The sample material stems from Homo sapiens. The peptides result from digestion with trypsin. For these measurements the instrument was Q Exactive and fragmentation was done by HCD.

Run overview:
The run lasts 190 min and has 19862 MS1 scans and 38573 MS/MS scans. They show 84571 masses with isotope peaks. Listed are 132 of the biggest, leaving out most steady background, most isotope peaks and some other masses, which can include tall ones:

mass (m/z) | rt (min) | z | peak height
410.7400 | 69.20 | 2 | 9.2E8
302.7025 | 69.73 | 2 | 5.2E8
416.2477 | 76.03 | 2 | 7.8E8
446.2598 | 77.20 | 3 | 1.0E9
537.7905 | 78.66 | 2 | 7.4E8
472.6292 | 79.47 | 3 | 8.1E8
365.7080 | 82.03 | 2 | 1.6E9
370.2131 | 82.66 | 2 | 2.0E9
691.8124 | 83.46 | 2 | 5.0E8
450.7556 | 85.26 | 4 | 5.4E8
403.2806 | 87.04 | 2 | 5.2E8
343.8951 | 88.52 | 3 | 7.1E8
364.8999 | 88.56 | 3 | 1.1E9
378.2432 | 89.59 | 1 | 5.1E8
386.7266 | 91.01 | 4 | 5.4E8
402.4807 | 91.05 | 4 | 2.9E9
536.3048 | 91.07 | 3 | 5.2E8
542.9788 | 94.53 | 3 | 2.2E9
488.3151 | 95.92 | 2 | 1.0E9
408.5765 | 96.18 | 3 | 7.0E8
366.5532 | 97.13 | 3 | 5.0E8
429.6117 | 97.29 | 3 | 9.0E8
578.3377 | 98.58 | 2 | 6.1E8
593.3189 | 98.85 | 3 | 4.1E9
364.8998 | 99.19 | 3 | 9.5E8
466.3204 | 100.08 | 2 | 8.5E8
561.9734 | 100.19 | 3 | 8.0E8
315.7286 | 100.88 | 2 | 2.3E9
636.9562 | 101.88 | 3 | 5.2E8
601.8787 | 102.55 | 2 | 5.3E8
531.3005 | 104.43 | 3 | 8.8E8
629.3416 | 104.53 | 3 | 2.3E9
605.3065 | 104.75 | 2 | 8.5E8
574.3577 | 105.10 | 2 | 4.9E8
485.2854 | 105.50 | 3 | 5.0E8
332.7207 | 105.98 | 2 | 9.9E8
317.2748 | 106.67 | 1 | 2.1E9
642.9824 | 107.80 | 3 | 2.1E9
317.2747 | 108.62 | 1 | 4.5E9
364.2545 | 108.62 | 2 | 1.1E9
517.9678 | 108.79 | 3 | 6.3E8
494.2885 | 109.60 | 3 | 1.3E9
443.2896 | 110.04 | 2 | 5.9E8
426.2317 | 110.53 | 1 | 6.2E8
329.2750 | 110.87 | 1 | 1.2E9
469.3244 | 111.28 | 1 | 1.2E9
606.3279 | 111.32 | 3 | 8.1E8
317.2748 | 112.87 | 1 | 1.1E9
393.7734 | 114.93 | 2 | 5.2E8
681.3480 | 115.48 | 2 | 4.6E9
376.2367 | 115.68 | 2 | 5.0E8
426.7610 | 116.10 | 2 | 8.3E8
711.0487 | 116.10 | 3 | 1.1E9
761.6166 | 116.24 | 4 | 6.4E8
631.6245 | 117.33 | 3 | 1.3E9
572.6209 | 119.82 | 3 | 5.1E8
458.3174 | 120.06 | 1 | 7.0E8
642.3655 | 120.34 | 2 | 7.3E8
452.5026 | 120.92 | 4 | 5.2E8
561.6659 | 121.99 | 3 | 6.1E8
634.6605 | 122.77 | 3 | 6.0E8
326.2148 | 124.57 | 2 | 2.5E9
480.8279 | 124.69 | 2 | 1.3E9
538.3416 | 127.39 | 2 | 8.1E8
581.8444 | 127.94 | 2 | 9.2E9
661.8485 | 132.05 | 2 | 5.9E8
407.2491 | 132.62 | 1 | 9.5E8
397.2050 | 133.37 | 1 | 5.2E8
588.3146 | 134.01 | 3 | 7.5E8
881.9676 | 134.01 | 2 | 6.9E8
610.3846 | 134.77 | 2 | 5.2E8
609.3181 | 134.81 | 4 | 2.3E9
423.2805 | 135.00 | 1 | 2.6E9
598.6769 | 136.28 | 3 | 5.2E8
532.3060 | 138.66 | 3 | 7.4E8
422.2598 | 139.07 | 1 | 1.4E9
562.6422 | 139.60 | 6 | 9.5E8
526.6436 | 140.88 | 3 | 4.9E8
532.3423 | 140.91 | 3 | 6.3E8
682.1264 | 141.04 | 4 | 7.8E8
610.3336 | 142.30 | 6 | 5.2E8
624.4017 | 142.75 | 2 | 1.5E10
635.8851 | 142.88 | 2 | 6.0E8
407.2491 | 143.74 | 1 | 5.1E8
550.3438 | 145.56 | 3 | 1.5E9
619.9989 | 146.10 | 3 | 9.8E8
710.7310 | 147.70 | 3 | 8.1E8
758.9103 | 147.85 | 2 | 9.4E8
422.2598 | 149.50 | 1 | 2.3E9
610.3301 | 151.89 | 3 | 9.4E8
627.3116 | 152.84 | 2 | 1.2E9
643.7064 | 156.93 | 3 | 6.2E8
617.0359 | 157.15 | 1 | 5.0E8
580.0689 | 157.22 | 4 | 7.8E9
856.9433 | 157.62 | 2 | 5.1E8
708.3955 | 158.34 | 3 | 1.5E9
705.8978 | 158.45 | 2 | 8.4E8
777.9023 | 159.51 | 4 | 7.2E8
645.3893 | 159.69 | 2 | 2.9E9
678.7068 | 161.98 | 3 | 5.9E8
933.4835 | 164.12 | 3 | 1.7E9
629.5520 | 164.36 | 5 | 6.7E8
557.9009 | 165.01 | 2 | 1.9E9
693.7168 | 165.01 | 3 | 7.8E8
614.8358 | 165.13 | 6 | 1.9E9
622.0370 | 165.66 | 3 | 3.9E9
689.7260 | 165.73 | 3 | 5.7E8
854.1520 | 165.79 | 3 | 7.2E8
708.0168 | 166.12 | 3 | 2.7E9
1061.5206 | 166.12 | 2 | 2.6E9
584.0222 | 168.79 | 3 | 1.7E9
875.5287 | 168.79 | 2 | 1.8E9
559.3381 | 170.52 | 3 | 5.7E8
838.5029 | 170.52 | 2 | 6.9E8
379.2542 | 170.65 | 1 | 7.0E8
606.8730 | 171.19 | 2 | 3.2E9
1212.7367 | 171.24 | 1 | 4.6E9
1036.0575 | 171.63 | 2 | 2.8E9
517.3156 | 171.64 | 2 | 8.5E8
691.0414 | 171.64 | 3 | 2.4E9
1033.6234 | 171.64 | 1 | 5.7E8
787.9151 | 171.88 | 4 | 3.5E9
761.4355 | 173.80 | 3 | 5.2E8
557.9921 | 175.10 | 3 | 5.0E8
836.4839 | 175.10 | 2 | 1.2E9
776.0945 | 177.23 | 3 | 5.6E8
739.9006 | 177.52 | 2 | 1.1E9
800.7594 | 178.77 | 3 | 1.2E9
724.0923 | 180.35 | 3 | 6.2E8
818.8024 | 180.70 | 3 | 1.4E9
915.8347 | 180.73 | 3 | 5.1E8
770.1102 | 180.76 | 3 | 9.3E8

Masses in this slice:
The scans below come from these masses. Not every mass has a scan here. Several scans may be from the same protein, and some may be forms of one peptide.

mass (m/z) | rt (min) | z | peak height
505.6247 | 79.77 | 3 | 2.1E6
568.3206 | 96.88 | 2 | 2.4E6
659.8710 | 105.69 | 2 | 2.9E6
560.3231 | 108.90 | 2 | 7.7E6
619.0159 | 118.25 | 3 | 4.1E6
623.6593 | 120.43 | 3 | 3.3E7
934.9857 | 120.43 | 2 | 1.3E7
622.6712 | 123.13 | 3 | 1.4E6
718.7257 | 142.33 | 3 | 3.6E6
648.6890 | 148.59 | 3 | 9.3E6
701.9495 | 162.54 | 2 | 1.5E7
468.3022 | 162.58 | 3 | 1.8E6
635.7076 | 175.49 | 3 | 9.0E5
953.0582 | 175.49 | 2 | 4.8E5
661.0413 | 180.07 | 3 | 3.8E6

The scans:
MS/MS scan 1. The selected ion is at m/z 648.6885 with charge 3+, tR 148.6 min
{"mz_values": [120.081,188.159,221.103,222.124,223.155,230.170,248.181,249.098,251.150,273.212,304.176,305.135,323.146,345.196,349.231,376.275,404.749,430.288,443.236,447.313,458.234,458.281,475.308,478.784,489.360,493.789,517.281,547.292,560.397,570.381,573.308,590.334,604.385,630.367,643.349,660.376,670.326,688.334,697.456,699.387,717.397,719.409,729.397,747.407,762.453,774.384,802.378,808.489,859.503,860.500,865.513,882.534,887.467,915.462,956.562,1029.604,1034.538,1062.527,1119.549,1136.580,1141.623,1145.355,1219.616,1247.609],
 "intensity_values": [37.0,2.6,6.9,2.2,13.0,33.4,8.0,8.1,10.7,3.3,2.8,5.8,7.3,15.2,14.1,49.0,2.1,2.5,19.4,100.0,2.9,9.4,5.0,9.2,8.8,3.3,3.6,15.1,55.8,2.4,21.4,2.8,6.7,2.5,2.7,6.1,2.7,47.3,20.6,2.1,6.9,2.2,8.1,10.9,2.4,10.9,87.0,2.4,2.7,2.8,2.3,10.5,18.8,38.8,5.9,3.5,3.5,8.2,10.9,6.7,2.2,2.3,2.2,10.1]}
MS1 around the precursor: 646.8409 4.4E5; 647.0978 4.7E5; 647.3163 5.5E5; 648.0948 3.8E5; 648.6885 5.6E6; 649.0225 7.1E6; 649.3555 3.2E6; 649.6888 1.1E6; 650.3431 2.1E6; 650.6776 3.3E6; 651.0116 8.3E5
Match: (+229.16)-DLDDNLFGQHLAK(+229.16)
Match confidence: 99%
Source protein: Torsin-1A (TOR1A, O14656)
Fragment ions: 447.313 y2+, 802.378 b5+, 560.397 y3+, 376.275 y1+, 688.334 b4+, 915.462 b6+, 120.081 immonium F, 230.170 whole tag, 573.308 b3+, 697.456 y4+, 887.467 a6+, 345.196 b1+, 349.231 y4++, 223.155 int HL-CO, 774.384 a5+, 1119.549 b8+, 251.150 int HL, 882.534 y6+, 1247.609 b9+, 458.281 b2+, 1062.527 b7+, 323.146 int GQH, 1029.604 y7+, 1034.538 a7+, 670.326 b4-H2O+, 430.288 a2+, 808.489 y5-NH3+, 865.513 y6-NH3+, 1219.616 a9+, 404.749 y5-NH3++

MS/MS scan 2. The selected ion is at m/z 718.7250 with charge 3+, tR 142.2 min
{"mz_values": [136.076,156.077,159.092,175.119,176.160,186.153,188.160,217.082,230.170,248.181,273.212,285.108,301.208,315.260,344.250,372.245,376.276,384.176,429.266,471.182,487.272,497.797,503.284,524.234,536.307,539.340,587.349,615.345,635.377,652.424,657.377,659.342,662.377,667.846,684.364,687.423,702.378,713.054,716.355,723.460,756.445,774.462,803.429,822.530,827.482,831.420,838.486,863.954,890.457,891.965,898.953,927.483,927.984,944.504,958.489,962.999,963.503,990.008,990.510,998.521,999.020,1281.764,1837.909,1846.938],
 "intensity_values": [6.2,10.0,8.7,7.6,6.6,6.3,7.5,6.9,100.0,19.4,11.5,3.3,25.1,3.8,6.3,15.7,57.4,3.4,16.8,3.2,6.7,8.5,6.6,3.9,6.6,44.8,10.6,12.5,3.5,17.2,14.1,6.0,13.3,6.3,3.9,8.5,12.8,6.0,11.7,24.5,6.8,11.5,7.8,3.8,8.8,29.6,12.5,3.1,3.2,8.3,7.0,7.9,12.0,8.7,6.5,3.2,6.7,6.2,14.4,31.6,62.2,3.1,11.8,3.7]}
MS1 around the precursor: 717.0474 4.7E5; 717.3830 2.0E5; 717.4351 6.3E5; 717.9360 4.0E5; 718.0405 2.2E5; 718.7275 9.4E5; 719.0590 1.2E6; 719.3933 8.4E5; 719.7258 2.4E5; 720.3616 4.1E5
Match: (+229.16)-AAGWSELSERDAIYK(+229.16)
Match confidence: 99%
Source protein: Pterin-4-alpha-carbinolamine dehydratase 2 (PCBD2, Q9H0N5)
Fragment ions: 230.170 whole tag, 376.276 y1+, 539.340 y2+, 831.420 b6+, 301.208 b1+, 723.460 y4+, 652.424 y3+, 429.266 b3+, 372.245 b2+, 662.377 y9++, 702.378 b5+, 615.345 b4+, 838.486 y5+, 927.984 y14++ iso1, 716.355 b11++, 273.212 a1+, 587.349 a4+, 944.504 b7+, 159.092 immonium W, 497.797 y6++, 891.965 y13++, 927.483 y14++, 803.429 a6+, 217.082 int SE, 344.250 a2+, 136.076 immonium Y, 713.054 precursor-NH3+++, 684.364 b5-H2O+

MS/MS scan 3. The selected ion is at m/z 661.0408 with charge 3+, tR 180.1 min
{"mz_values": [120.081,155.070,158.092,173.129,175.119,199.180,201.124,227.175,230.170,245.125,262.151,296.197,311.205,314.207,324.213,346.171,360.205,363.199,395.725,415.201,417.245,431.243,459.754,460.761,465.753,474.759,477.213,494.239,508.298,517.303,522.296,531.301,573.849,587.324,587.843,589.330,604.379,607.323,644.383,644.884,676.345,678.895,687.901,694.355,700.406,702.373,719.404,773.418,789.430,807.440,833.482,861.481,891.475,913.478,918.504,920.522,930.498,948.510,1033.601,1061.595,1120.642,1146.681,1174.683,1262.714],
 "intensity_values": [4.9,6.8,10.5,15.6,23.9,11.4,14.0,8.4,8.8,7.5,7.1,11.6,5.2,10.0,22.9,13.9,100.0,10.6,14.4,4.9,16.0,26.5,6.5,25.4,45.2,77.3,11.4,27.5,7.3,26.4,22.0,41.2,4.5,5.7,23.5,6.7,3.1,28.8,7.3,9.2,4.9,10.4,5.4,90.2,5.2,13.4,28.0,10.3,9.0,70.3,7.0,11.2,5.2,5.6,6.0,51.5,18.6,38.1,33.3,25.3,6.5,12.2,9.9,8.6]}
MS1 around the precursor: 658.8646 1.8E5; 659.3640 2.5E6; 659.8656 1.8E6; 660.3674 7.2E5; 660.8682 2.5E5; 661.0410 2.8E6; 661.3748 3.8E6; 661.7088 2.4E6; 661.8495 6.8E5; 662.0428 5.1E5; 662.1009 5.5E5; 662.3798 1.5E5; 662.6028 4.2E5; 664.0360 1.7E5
Match: (+229.16)-RFADAASLLLSLMTSR
Match confidence: 99%
Source protein: Nuclear pore complex protein Nup85 (NUP85, Q9BW27)
Fragment ions: 360.205 b4++, 694.355 y6+, 474.759 b7++, 807.440 y7+, 920.522 y8+, 465.753 b7-H2O++, 531.301 b8++, 948.510 b7+, 1033.601 y9+, 607.323 y5+, 719.404 b4+, 494.239 y4+, 431.243 b6++, 517.303 y9++, 460.761 y8++, 1061.595 b8+, 175.119 y1+, 587.843 b9++, 522.296 b8-H2O++, 930.498 b7-H2O+, 173.129 int SL-CO, 395.725 b5++, 201.124 int SL, 346.171 y3-NH3+, 702.373 b4-NH3+, 1146.681 a9+, 296.197 int SLL-H2O, 199.180 int LL-CO, 477.213 y4-NH3+, 861.481 b6+, 363.199 y3+, 158.092 y1-NH3+, 678.895 b11-H2O++, 773.418 b5-NH3+, 314.207 int SLL, 1174.683 b9+, 644.884 b10++ iso1, 789.430 y7-H2O+, 230.170 whole tag, 1262.714 y12+, 227.175 int LL, 245.125 y2-NH3+, 508.298 y9-H2O++, 644.383 b10++, 262.151 y2+, 833.482 a6+, 1120.642 y10+, 687.901 b11++, 676.345 y6-H2O+, 120.081 immonium F, 604.379 b3+

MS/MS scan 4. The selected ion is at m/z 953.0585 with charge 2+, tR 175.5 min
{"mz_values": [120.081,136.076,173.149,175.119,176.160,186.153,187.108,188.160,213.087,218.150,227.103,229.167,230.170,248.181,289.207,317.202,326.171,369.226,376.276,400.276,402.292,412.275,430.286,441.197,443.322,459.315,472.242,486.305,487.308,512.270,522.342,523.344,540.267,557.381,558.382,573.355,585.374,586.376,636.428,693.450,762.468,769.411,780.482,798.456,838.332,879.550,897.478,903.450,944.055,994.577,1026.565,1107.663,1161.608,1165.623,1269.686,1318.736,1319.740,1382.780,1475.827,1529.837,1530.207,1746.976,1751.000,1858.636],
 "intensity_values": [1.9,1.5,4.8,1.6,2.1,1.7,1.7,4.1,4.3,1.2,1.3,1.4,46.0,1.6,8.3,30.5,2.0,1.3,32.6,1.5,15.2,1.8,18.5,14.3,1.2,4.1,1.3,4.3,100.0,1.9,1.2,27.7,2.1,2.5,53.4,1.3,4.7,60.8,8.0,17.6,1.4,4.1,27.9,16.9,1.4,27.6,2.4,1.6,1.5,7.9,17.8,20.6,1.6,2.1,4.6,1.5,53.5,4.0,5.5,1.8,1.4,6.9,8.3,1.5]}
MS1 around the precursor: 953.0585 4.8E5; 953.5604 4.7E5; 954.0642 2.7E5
Match: (+229.16)-SLGVPDLDVSGLFK(+229.16)
Match confidence: 99%
Source protein: Lysophosphatidylcholine acyltransferase 2 (LPCAT2, Q7L5N7)
Fragment ions: 487.308 b3+, 586.376 b4+, 1319.740 y10+, 558.382 a4+, 230.170 whole tag, 376.276 y1+, 317.202 b1+, 780.482 y5+, 523.344 y2+, 879.550 y6+, 1107.663 y8+, 430.286 b2+, 1026.565 b8+, 693.450 y4+, 798.456 b6+, 402.292 a2+, 441.197 int PDLD, 289.207 a1+, 636.428 y3+, 994.577 y7+, 1475.827 y12+, 1269.686 b11+, 213.087 int PD, 459.315 a3+, 1382.780 b12+, 540.267 int PDLDV, 326.171 int PDL, 120.081 immonium F, 412.275 b2-H2O+, 1529.837 b13+, 187.108 int VS, 944.055 precursor-H2O++, 762.468 y5-H2O+

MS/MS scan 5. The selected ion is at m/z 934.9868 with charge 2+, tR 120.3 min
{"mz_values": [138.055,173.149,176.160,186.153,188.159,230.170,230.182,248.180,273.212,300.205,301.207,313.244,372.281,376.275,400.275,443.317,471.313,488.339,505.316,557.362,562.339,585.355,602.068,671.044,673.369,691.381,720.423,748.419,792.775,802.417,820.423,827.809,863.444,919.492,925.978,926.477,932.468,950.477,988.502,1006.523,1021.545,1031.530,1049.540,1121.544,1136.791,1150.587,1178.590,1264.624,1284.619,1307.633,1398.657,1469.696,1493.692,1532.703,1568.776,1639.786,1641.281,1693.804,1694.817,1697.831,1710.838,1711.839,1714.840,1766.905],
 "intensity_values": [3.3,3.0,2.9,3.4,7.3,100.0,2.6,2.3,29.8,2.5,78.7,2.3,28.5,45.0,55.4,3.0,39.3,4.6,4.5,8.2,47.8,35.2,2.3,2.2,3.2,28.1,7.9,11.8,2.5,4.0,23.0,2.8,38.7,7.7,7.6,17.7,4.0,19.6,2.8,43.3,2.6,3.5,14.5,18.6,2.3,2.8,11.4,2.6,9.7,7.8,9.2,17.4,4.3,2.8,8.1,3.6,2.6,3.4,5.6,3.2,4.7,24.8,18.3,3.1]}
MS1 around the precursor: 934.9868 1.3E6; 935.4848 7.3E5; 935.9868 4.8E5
Match: (+229.16)-AVANYDSVEEGEK(+229.16)
Match confidence: 99%
Source protein: Peroxisomal multifunctional enzyme type 2 (HSD17B4, P51659)
Fragment ions: 230.170 whole tag, 301.207 b1+, 400.275 b2+, 562.339 y3+, 376.275 y1+, 1006.523 y7+, 471.313 b3+, 863.444 b6+, 585.355 b4+, 273.212 a1+, 372.281 a2+, 691.381 y4+, 820.423 y5+, 950.477 b7+, 1121.544 y8+, 926.477 precursor-NH3++, 1469.696 y11+, 1049.540 b8+, 748.419 b5+, 1178.590 b9+, 1284.619 y9+, 1398.657 y10+, 557.362 a4+, 1568.776 y12+, 720.423 a5+, 1307.633 b10+, 919.492 y6+, 925.978 precursor-H2O++, 505.316 y2+, 1493.692 b12+, 802.417 y5-H2O+, 932.468 b7-H2O+, 1031.530 b8-H2O+, 673.369 y4-H2O+, 443.317 a3+, 1150.587 a9+, 1021.545 a8+

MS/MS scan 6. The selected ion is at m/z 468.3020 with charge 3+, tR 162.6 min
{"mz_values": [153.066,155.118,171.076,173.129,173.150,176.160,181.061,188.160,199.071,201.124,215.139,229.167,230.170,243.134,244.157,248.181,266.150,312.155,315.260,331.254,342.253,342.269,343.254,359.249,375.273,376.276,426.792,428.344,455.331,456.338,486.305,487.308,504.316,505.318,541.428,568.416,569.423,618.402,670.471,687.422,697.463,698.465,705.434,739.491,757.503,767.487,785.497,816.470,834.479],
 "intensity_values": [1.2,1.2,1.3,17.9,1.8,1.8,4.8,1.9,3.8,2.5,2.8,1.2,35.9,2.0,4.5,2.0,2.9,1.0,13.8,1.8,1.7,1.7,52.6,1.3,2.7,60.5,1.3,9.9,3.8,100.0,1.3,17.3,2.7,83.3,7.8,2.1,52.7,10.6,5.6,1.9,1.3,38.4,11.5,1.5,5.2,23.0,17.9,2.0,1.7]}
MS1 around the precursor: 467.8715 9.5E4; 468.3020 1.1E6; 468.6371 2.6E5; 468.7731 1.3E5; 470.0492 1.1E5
Match: (+229.16)-LLIESLEK(+229.16)
Match confidence: 99%
Source protein: TBC1 domain family member 15 (TBC1D15, Q8TC07)
Fragment ions: 456.338 b2+, 505.318 y2+, 376.276 y1+, 569.423 b3+, 343.254 b1+, 698.465 b4+, 230.170 whole tag, 767.487 b5-H2O+, 173.129 int SL-CO, 785.497 b5+, 487.308 y2-H2O+, 315.260 a1+, 705.434 y4+, 618.402 y3+, 428.344 a2+, 541.428 a3+, 670.471 a4+, 757.503 a5+, 244.157 y2-H2O++, 215.139 int IE-CO, 201.124 int SL, 816.470 y5-H2O+, 243.134 int IE, 687.422 y4-H2O+, 834.479 y5+, 359.249 y1-NH3+

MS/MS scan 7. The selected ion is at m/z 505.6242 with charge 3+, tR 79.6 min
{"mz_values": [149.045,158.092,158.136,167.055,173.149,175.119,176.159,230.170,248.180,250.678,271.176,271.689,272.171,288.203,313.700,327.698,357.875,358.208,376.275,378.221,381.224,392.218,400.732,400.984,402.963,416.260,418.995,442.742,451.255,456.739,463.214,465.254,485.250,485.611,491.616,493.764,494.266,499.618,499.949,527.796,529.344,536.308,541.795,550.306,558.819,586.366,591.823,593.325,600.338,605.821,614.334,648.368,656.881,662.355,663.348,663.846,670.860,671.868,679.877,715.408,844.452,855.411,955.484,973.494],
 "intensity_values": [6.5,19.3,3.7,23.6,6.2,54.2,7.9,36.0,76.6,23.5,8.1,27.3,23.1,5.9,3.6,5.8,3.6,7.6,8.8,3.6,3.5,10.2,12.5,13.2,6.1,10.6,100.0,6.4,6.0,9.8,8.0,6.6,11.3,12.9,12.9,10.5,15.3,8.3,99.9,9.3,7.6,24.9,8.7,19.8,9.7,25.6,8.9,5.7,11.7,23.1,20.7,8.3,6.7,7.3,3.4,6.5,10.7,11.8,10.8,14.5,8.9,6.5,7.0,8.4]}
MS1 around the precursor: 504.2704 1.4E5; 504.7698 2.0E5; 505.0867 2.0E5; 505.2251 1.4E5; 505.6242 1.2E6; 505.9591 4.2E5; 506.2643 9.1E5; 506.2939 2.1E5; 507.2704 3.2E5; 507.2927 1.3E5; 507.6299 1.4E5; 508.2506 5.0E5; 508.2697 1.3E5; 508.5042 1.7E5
Match: (+229.16)-RREEEGLQLR
Match confidence: 50%
Other contenders: (+229.16)-RREEEGIQLR (50%)
Source protein: Importin subunit alpha-7 (KPNA6, O60684) (or a close relative)
Fragment ions for the first candidate: 499.949 precursor-NH3+++, 175.119 y1+, 230.170 whole tag, 271.689 b2++, 586.366 y5+, 605.821 b8-NH3++, 614.334 b8++, 550.306 b7++, 158.092 y1-NH3+, 715.408 y6+, 400.732 b4++, 485.250 b6-NH3++, 416.260 y3+, 493.764 b6++, 392.218 b4-NH3++, 456.739 b5-NH3++, 844.452 y7+, 541.795 b7-NH3++, 973.494 y8+, 499.618 precursor-H2O+++, 271.176 y2-NH3+, 529.344 y4+, 358.208 y6++, 955.484 y8-H2O+, 465.254 b5++, 288.203 y2+, 327.698 b3-NH3++

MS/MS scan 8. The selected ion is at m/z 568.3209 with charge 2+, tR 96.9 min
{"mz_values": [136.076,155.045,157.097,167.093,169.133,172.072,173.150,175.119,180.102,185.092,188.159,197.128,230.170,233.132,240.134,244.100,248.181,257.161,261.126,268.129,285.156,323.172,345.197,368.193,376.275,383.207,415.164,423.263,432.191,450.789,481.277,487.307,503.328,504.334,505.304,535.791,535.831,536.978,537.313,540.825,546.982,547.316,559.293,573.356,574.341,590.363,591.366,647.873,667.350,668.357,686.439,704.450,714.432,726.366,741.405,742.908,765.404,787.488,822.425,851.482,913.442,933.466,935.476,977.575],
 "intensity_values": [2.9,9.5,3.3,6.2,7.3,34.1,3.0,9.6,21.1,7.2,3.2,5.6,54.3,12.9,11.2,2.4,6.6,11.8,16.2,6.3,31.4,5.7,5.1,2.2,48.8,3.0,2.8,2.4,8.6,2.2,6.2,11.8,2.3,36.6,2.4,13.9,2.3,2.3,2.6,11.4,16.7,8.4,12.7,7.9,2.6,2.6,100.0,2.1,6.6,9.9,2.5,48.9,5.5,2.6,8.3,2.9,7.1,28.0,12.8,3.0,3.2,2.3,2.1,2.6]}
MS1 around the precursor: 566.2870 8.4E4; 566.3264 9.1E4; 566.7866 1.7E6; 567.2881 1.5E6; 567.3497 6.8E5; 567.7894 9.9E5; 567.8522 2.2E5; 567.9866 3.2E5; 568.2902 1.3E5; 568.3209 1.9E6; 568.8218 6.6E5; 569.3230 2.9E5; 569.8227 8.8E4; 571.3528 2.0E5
Match: GNIM(+15.99)LSQK(+229.16)
Match confidence: 99%
Source protein: Peroxisomal multifunctional enzyme type 2 (HSD17B4, P51659)
Fragment ions: 591.366 y3+, 230.170 whole tag, 704.450 y4+, 376.275 y1+, 504.334 y2+, 172.072 b2+, 285.156 b3+, 787.488 y5-CH4SO+, 261.126 int IM(+15.99), 233.132 int IM(+15.99)-CO, 487.307 y2-NH3+, 257.161 a3+, 155.045 b2-NH3+, 432.191 b4+, 573.356 y3-H2O+, 268.129 b3-NH3+, 481.277 b5-CH4SO+, 851.482 y5+, 415.164 b4-NH3+, 574.341 y3-NH3+, 686.439 y4-H2O+, 368.193 b4-CH4SO+

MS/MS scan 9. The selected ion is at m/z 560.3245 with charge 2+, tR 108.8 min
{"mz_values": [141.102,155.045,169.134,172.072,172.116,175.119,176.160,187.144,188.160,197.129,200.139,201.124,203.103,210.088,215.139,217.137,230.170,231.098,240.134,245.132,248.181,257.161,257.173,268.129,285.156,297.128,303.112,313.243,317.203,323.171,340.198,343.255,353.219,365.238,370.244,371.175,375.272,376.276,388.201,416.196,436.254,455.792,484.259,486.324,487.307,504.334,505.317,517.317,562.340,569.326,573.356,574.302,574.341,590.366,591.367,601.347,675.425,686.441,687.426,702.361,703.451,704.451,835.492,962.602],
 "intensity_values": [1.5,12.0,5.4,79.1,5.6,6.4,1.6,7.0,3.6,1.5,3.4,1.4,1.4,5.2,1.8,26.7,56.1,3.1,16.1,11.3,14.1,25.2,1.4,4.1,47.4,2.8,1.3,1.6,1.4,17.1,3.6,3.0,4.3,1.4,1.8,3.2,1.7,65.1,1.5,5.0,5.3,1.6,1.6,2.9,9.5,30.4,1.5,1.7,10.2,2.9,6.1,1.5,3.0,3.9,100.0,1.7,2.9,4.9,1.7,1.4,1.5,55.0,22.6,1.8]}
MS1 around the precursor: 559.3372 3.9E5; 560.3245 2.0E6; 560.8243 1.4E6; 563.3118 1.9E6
Relative to scan 8, this peptide measures about 15.99 Da lighter. The peaks in common include scan 8's b2+, b3+, y1+, y2+, y3+ and y4+. Moved by the same mass: scan 8's b4+ to 416.196, y5+ to 835.492.
Match: GNIMLSQK(+229.16)
Match confidence: 99%
Source protein: Peroxisomal multifunctional enzyme type 2 (HSD17B4, P51659)
Fragment ions: 591.367 y3+, 172.072 b2+, 376.276 y1+, 230.170 whole tag, 704.451 y4+, 285.156 b3+, 504.334 y2+, 217.137 int IM-CO, 257.161 a3+, 835.492 y5+, 155.045 b2-NH3+, 245.132 int IM, 487.307 y2-NH3+, 573.356 y3-H2O+, 416.196 b4+, 686.441 y4-H2O+, 268.129 b3-NH3+, 574.341 y3-NH3+, 486.324 y2-H2O+, 687.426 y4-NH3+, 388.201 a4+, 201.124 int LS

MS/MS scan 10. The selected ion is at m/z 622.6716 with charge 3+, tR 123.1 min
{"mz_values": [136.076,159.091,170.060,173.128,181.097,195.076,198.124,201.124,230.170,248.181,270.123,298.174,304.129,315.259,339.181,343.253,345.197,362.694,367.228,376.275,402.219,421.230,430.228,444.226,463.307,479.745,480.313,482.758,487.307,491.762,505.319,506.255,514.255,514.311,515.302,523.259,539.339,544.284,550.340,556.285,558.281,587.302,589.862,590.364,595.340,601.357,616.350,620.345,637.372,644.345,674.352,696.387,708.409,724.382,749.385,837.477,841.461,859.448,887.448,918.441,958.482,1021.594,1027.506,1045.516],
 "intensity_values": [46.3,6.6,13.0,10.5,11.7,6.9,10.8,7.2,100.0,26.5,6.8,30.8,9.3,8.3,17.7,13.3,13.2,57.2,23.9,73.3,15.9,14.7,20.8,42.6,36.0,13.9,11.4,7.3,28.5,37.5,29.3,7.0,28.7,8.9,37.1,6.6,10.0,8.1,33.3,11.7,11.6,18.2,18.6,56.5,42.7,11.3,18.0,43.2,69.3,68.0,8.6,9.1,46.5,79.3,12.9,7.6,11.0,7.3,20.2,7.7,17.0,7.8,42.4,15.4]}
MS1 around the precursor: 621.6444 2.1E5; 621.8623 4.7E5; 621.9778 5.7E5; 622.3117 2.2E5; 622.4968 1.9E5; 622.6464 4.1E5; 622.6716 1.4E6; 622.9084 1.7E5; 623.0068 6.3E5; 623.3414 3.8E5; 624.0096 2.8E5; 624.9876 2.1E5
Match: (+229.16)-HLDEYASIASSSK(+229.16)
Match confidence: 99%
Source protein: Lysophosphatidylcholine acyltransferase 2 (LPCAT2, Q7L5N7)
Fragment ions: 230.170 whole tag, 724.382 b4+, 376.275 y1+, 637.372 y4+, 362.694 b4++, 708.409 y5+, 136.076 immonium Y, 620.345 y4-NH3+, 595.340 b3+, 444.226 b5++, 1027.506 b7-H2O+, 463.307 y2+, 550.340 y3+, 298.174 b3++, 514.255 b7-H2O++, 367.228 b1+, 887.448 b5+, 958.482 b6+, 1045.516 b7+, 479.745 b6++, 480.313 b2+, 173.128 int SI-CO, 696.387 a4+, 859.448 a5+, 201.124 int SI, 523.259 b7++

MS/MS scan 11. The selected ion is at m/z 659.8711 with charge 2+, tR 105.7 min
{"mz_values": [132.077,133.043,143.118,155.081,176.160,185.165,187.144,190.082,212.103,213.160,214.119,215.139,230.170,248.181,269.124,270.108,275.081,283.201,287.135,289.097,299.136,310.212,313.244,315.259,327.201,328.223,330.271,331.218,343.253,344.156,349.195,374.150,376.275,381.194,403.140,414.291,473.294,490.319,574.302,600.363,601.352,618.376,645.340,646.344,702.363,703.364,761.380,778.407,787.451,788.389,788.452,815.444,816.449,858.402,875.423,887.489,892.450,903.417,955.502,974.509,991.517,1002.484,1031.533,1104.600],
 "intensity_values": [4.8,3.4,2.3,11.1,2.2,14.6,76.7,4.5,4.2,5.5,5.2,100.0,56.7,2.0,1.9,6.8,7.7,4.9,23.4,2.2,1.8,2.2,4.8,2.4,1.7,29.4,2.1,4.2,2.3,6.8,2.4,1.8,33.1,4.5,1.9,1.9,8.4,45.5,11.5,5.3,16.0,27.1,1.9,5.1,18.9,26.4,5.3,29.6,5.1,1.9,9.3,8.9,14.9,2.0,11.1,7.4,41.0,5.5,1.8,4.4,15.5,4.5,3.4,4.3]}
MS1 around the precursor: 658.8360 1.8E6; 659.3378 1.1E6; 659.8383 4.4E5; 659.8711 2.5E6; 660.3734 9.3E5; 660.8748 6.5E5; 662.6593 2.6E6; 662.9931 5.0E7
Match: TLLVNC(+57.02)QNK(+229.16)
Match confidence: 99%
Source protein: TBC1 domain family member 15 (TBC1D15, Q8TC07)
Fragment ions: 215.139 b2+, 187.144 a2+, 230.170 whole tag, 490.319 y2+, 892.450 y5+, 376.275 y1+, 778.407 y4+, 328.223 b3+, 618.376 y3+, 601.352 y3-NH3+, 991.517 y6+, 185.165 int LV-CO, 875.423 y5-NH3+, 473.294 y2-NH3+, 275.081 int NC(+57.02), 213.160 int LV, 761.380 y4-NH3+, 600.363 y3-H2O+, 214.119 int VN, 381.194 y4-NH3++, 1104.600 y7+, 133.043 immonium C(cam), 289.097 int C(+57.02)Q, 310.212 b3-H2O+, 403.140 int NC(+57.02)Q, 374.150 int VNC(+57.02), 327.201 int LVN

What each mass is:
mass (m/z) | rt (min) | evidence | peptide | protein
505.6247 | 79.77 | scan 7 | (+229.16)-RREEEGLQLR (I or L uncertain) | KPNA6 (or a close relative)
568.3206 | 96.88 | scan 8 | GNIM(+15.99)LSQK(+229.16) | HSD17B4
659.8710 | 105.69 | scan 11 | TLLVNC(+57.02)QNK(+229.16) | TBC1D15
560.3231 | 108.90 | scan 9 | GNIMLSQK(+229.16) | HSD17B4
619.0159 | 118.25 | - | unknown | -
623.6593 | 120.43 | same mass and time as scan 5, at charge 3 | (+229.16)-AVANYDSVEEGEK(+229.16) | HSD17B4
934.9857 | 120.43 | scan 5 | (+229.16)-AVANYDSVEEGEK(+229.16) | HSD17B4
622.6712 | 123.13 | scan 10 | (+229.16)-HLDEYASIASSSK(+229.16) | LPCAT2
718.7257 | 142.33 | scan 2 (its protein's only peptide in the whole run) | (+229.16)-AAGWSELSERDAIYK(+229.16) | PCBD2 (rests on one peptide)
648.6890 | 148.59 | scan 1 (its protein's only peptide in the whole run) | (+229.16)-DLDDNLFGQHLAK(+229.16) | TOR1A (rests on one peptide)
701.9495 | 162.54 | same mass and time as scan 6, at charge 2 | (+229.16)-LLIESLEK(+229.16) | TBC1D15
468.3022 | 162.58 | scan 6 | (+229.16)-LLIESLEK(+229.16) | TBC1D15
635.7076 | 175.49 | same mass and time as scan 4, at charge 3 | (+229.16)-SLGVPDLDVSGLFK(+229.16) | LPCAT2
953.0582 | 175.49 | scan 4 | (+229.16)-SLGVPDLDVSGLFK(+229.16) | LPCAT2
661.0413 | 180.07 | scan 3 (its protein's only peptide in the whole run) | (+229.16)-RFADAASLLLSLMTSR | NUP85 (rests on one peptide)

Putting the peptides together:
- Scans 4 and 10: 2 peptides of Lysophosphatidylcholine acyltransferase 2 (LPCAT2, Q7L5N7). These scans cover residues 363-375 and 460-473 of its 544 residues.
- Scans 5, 8 and 9: 2 peptides of Peroxisomal multifunctional enzyme type 2 (HSD17B4, P51659). These scans cover residues 69-81 and 718-725 of its 736 residues.
- Scans 6 and 11: 2 peptides of TBC1 domain family member 15 (TBC1D15, Q8TC07). These scans cover residues 172-179 and 192-200 of its 691 residues.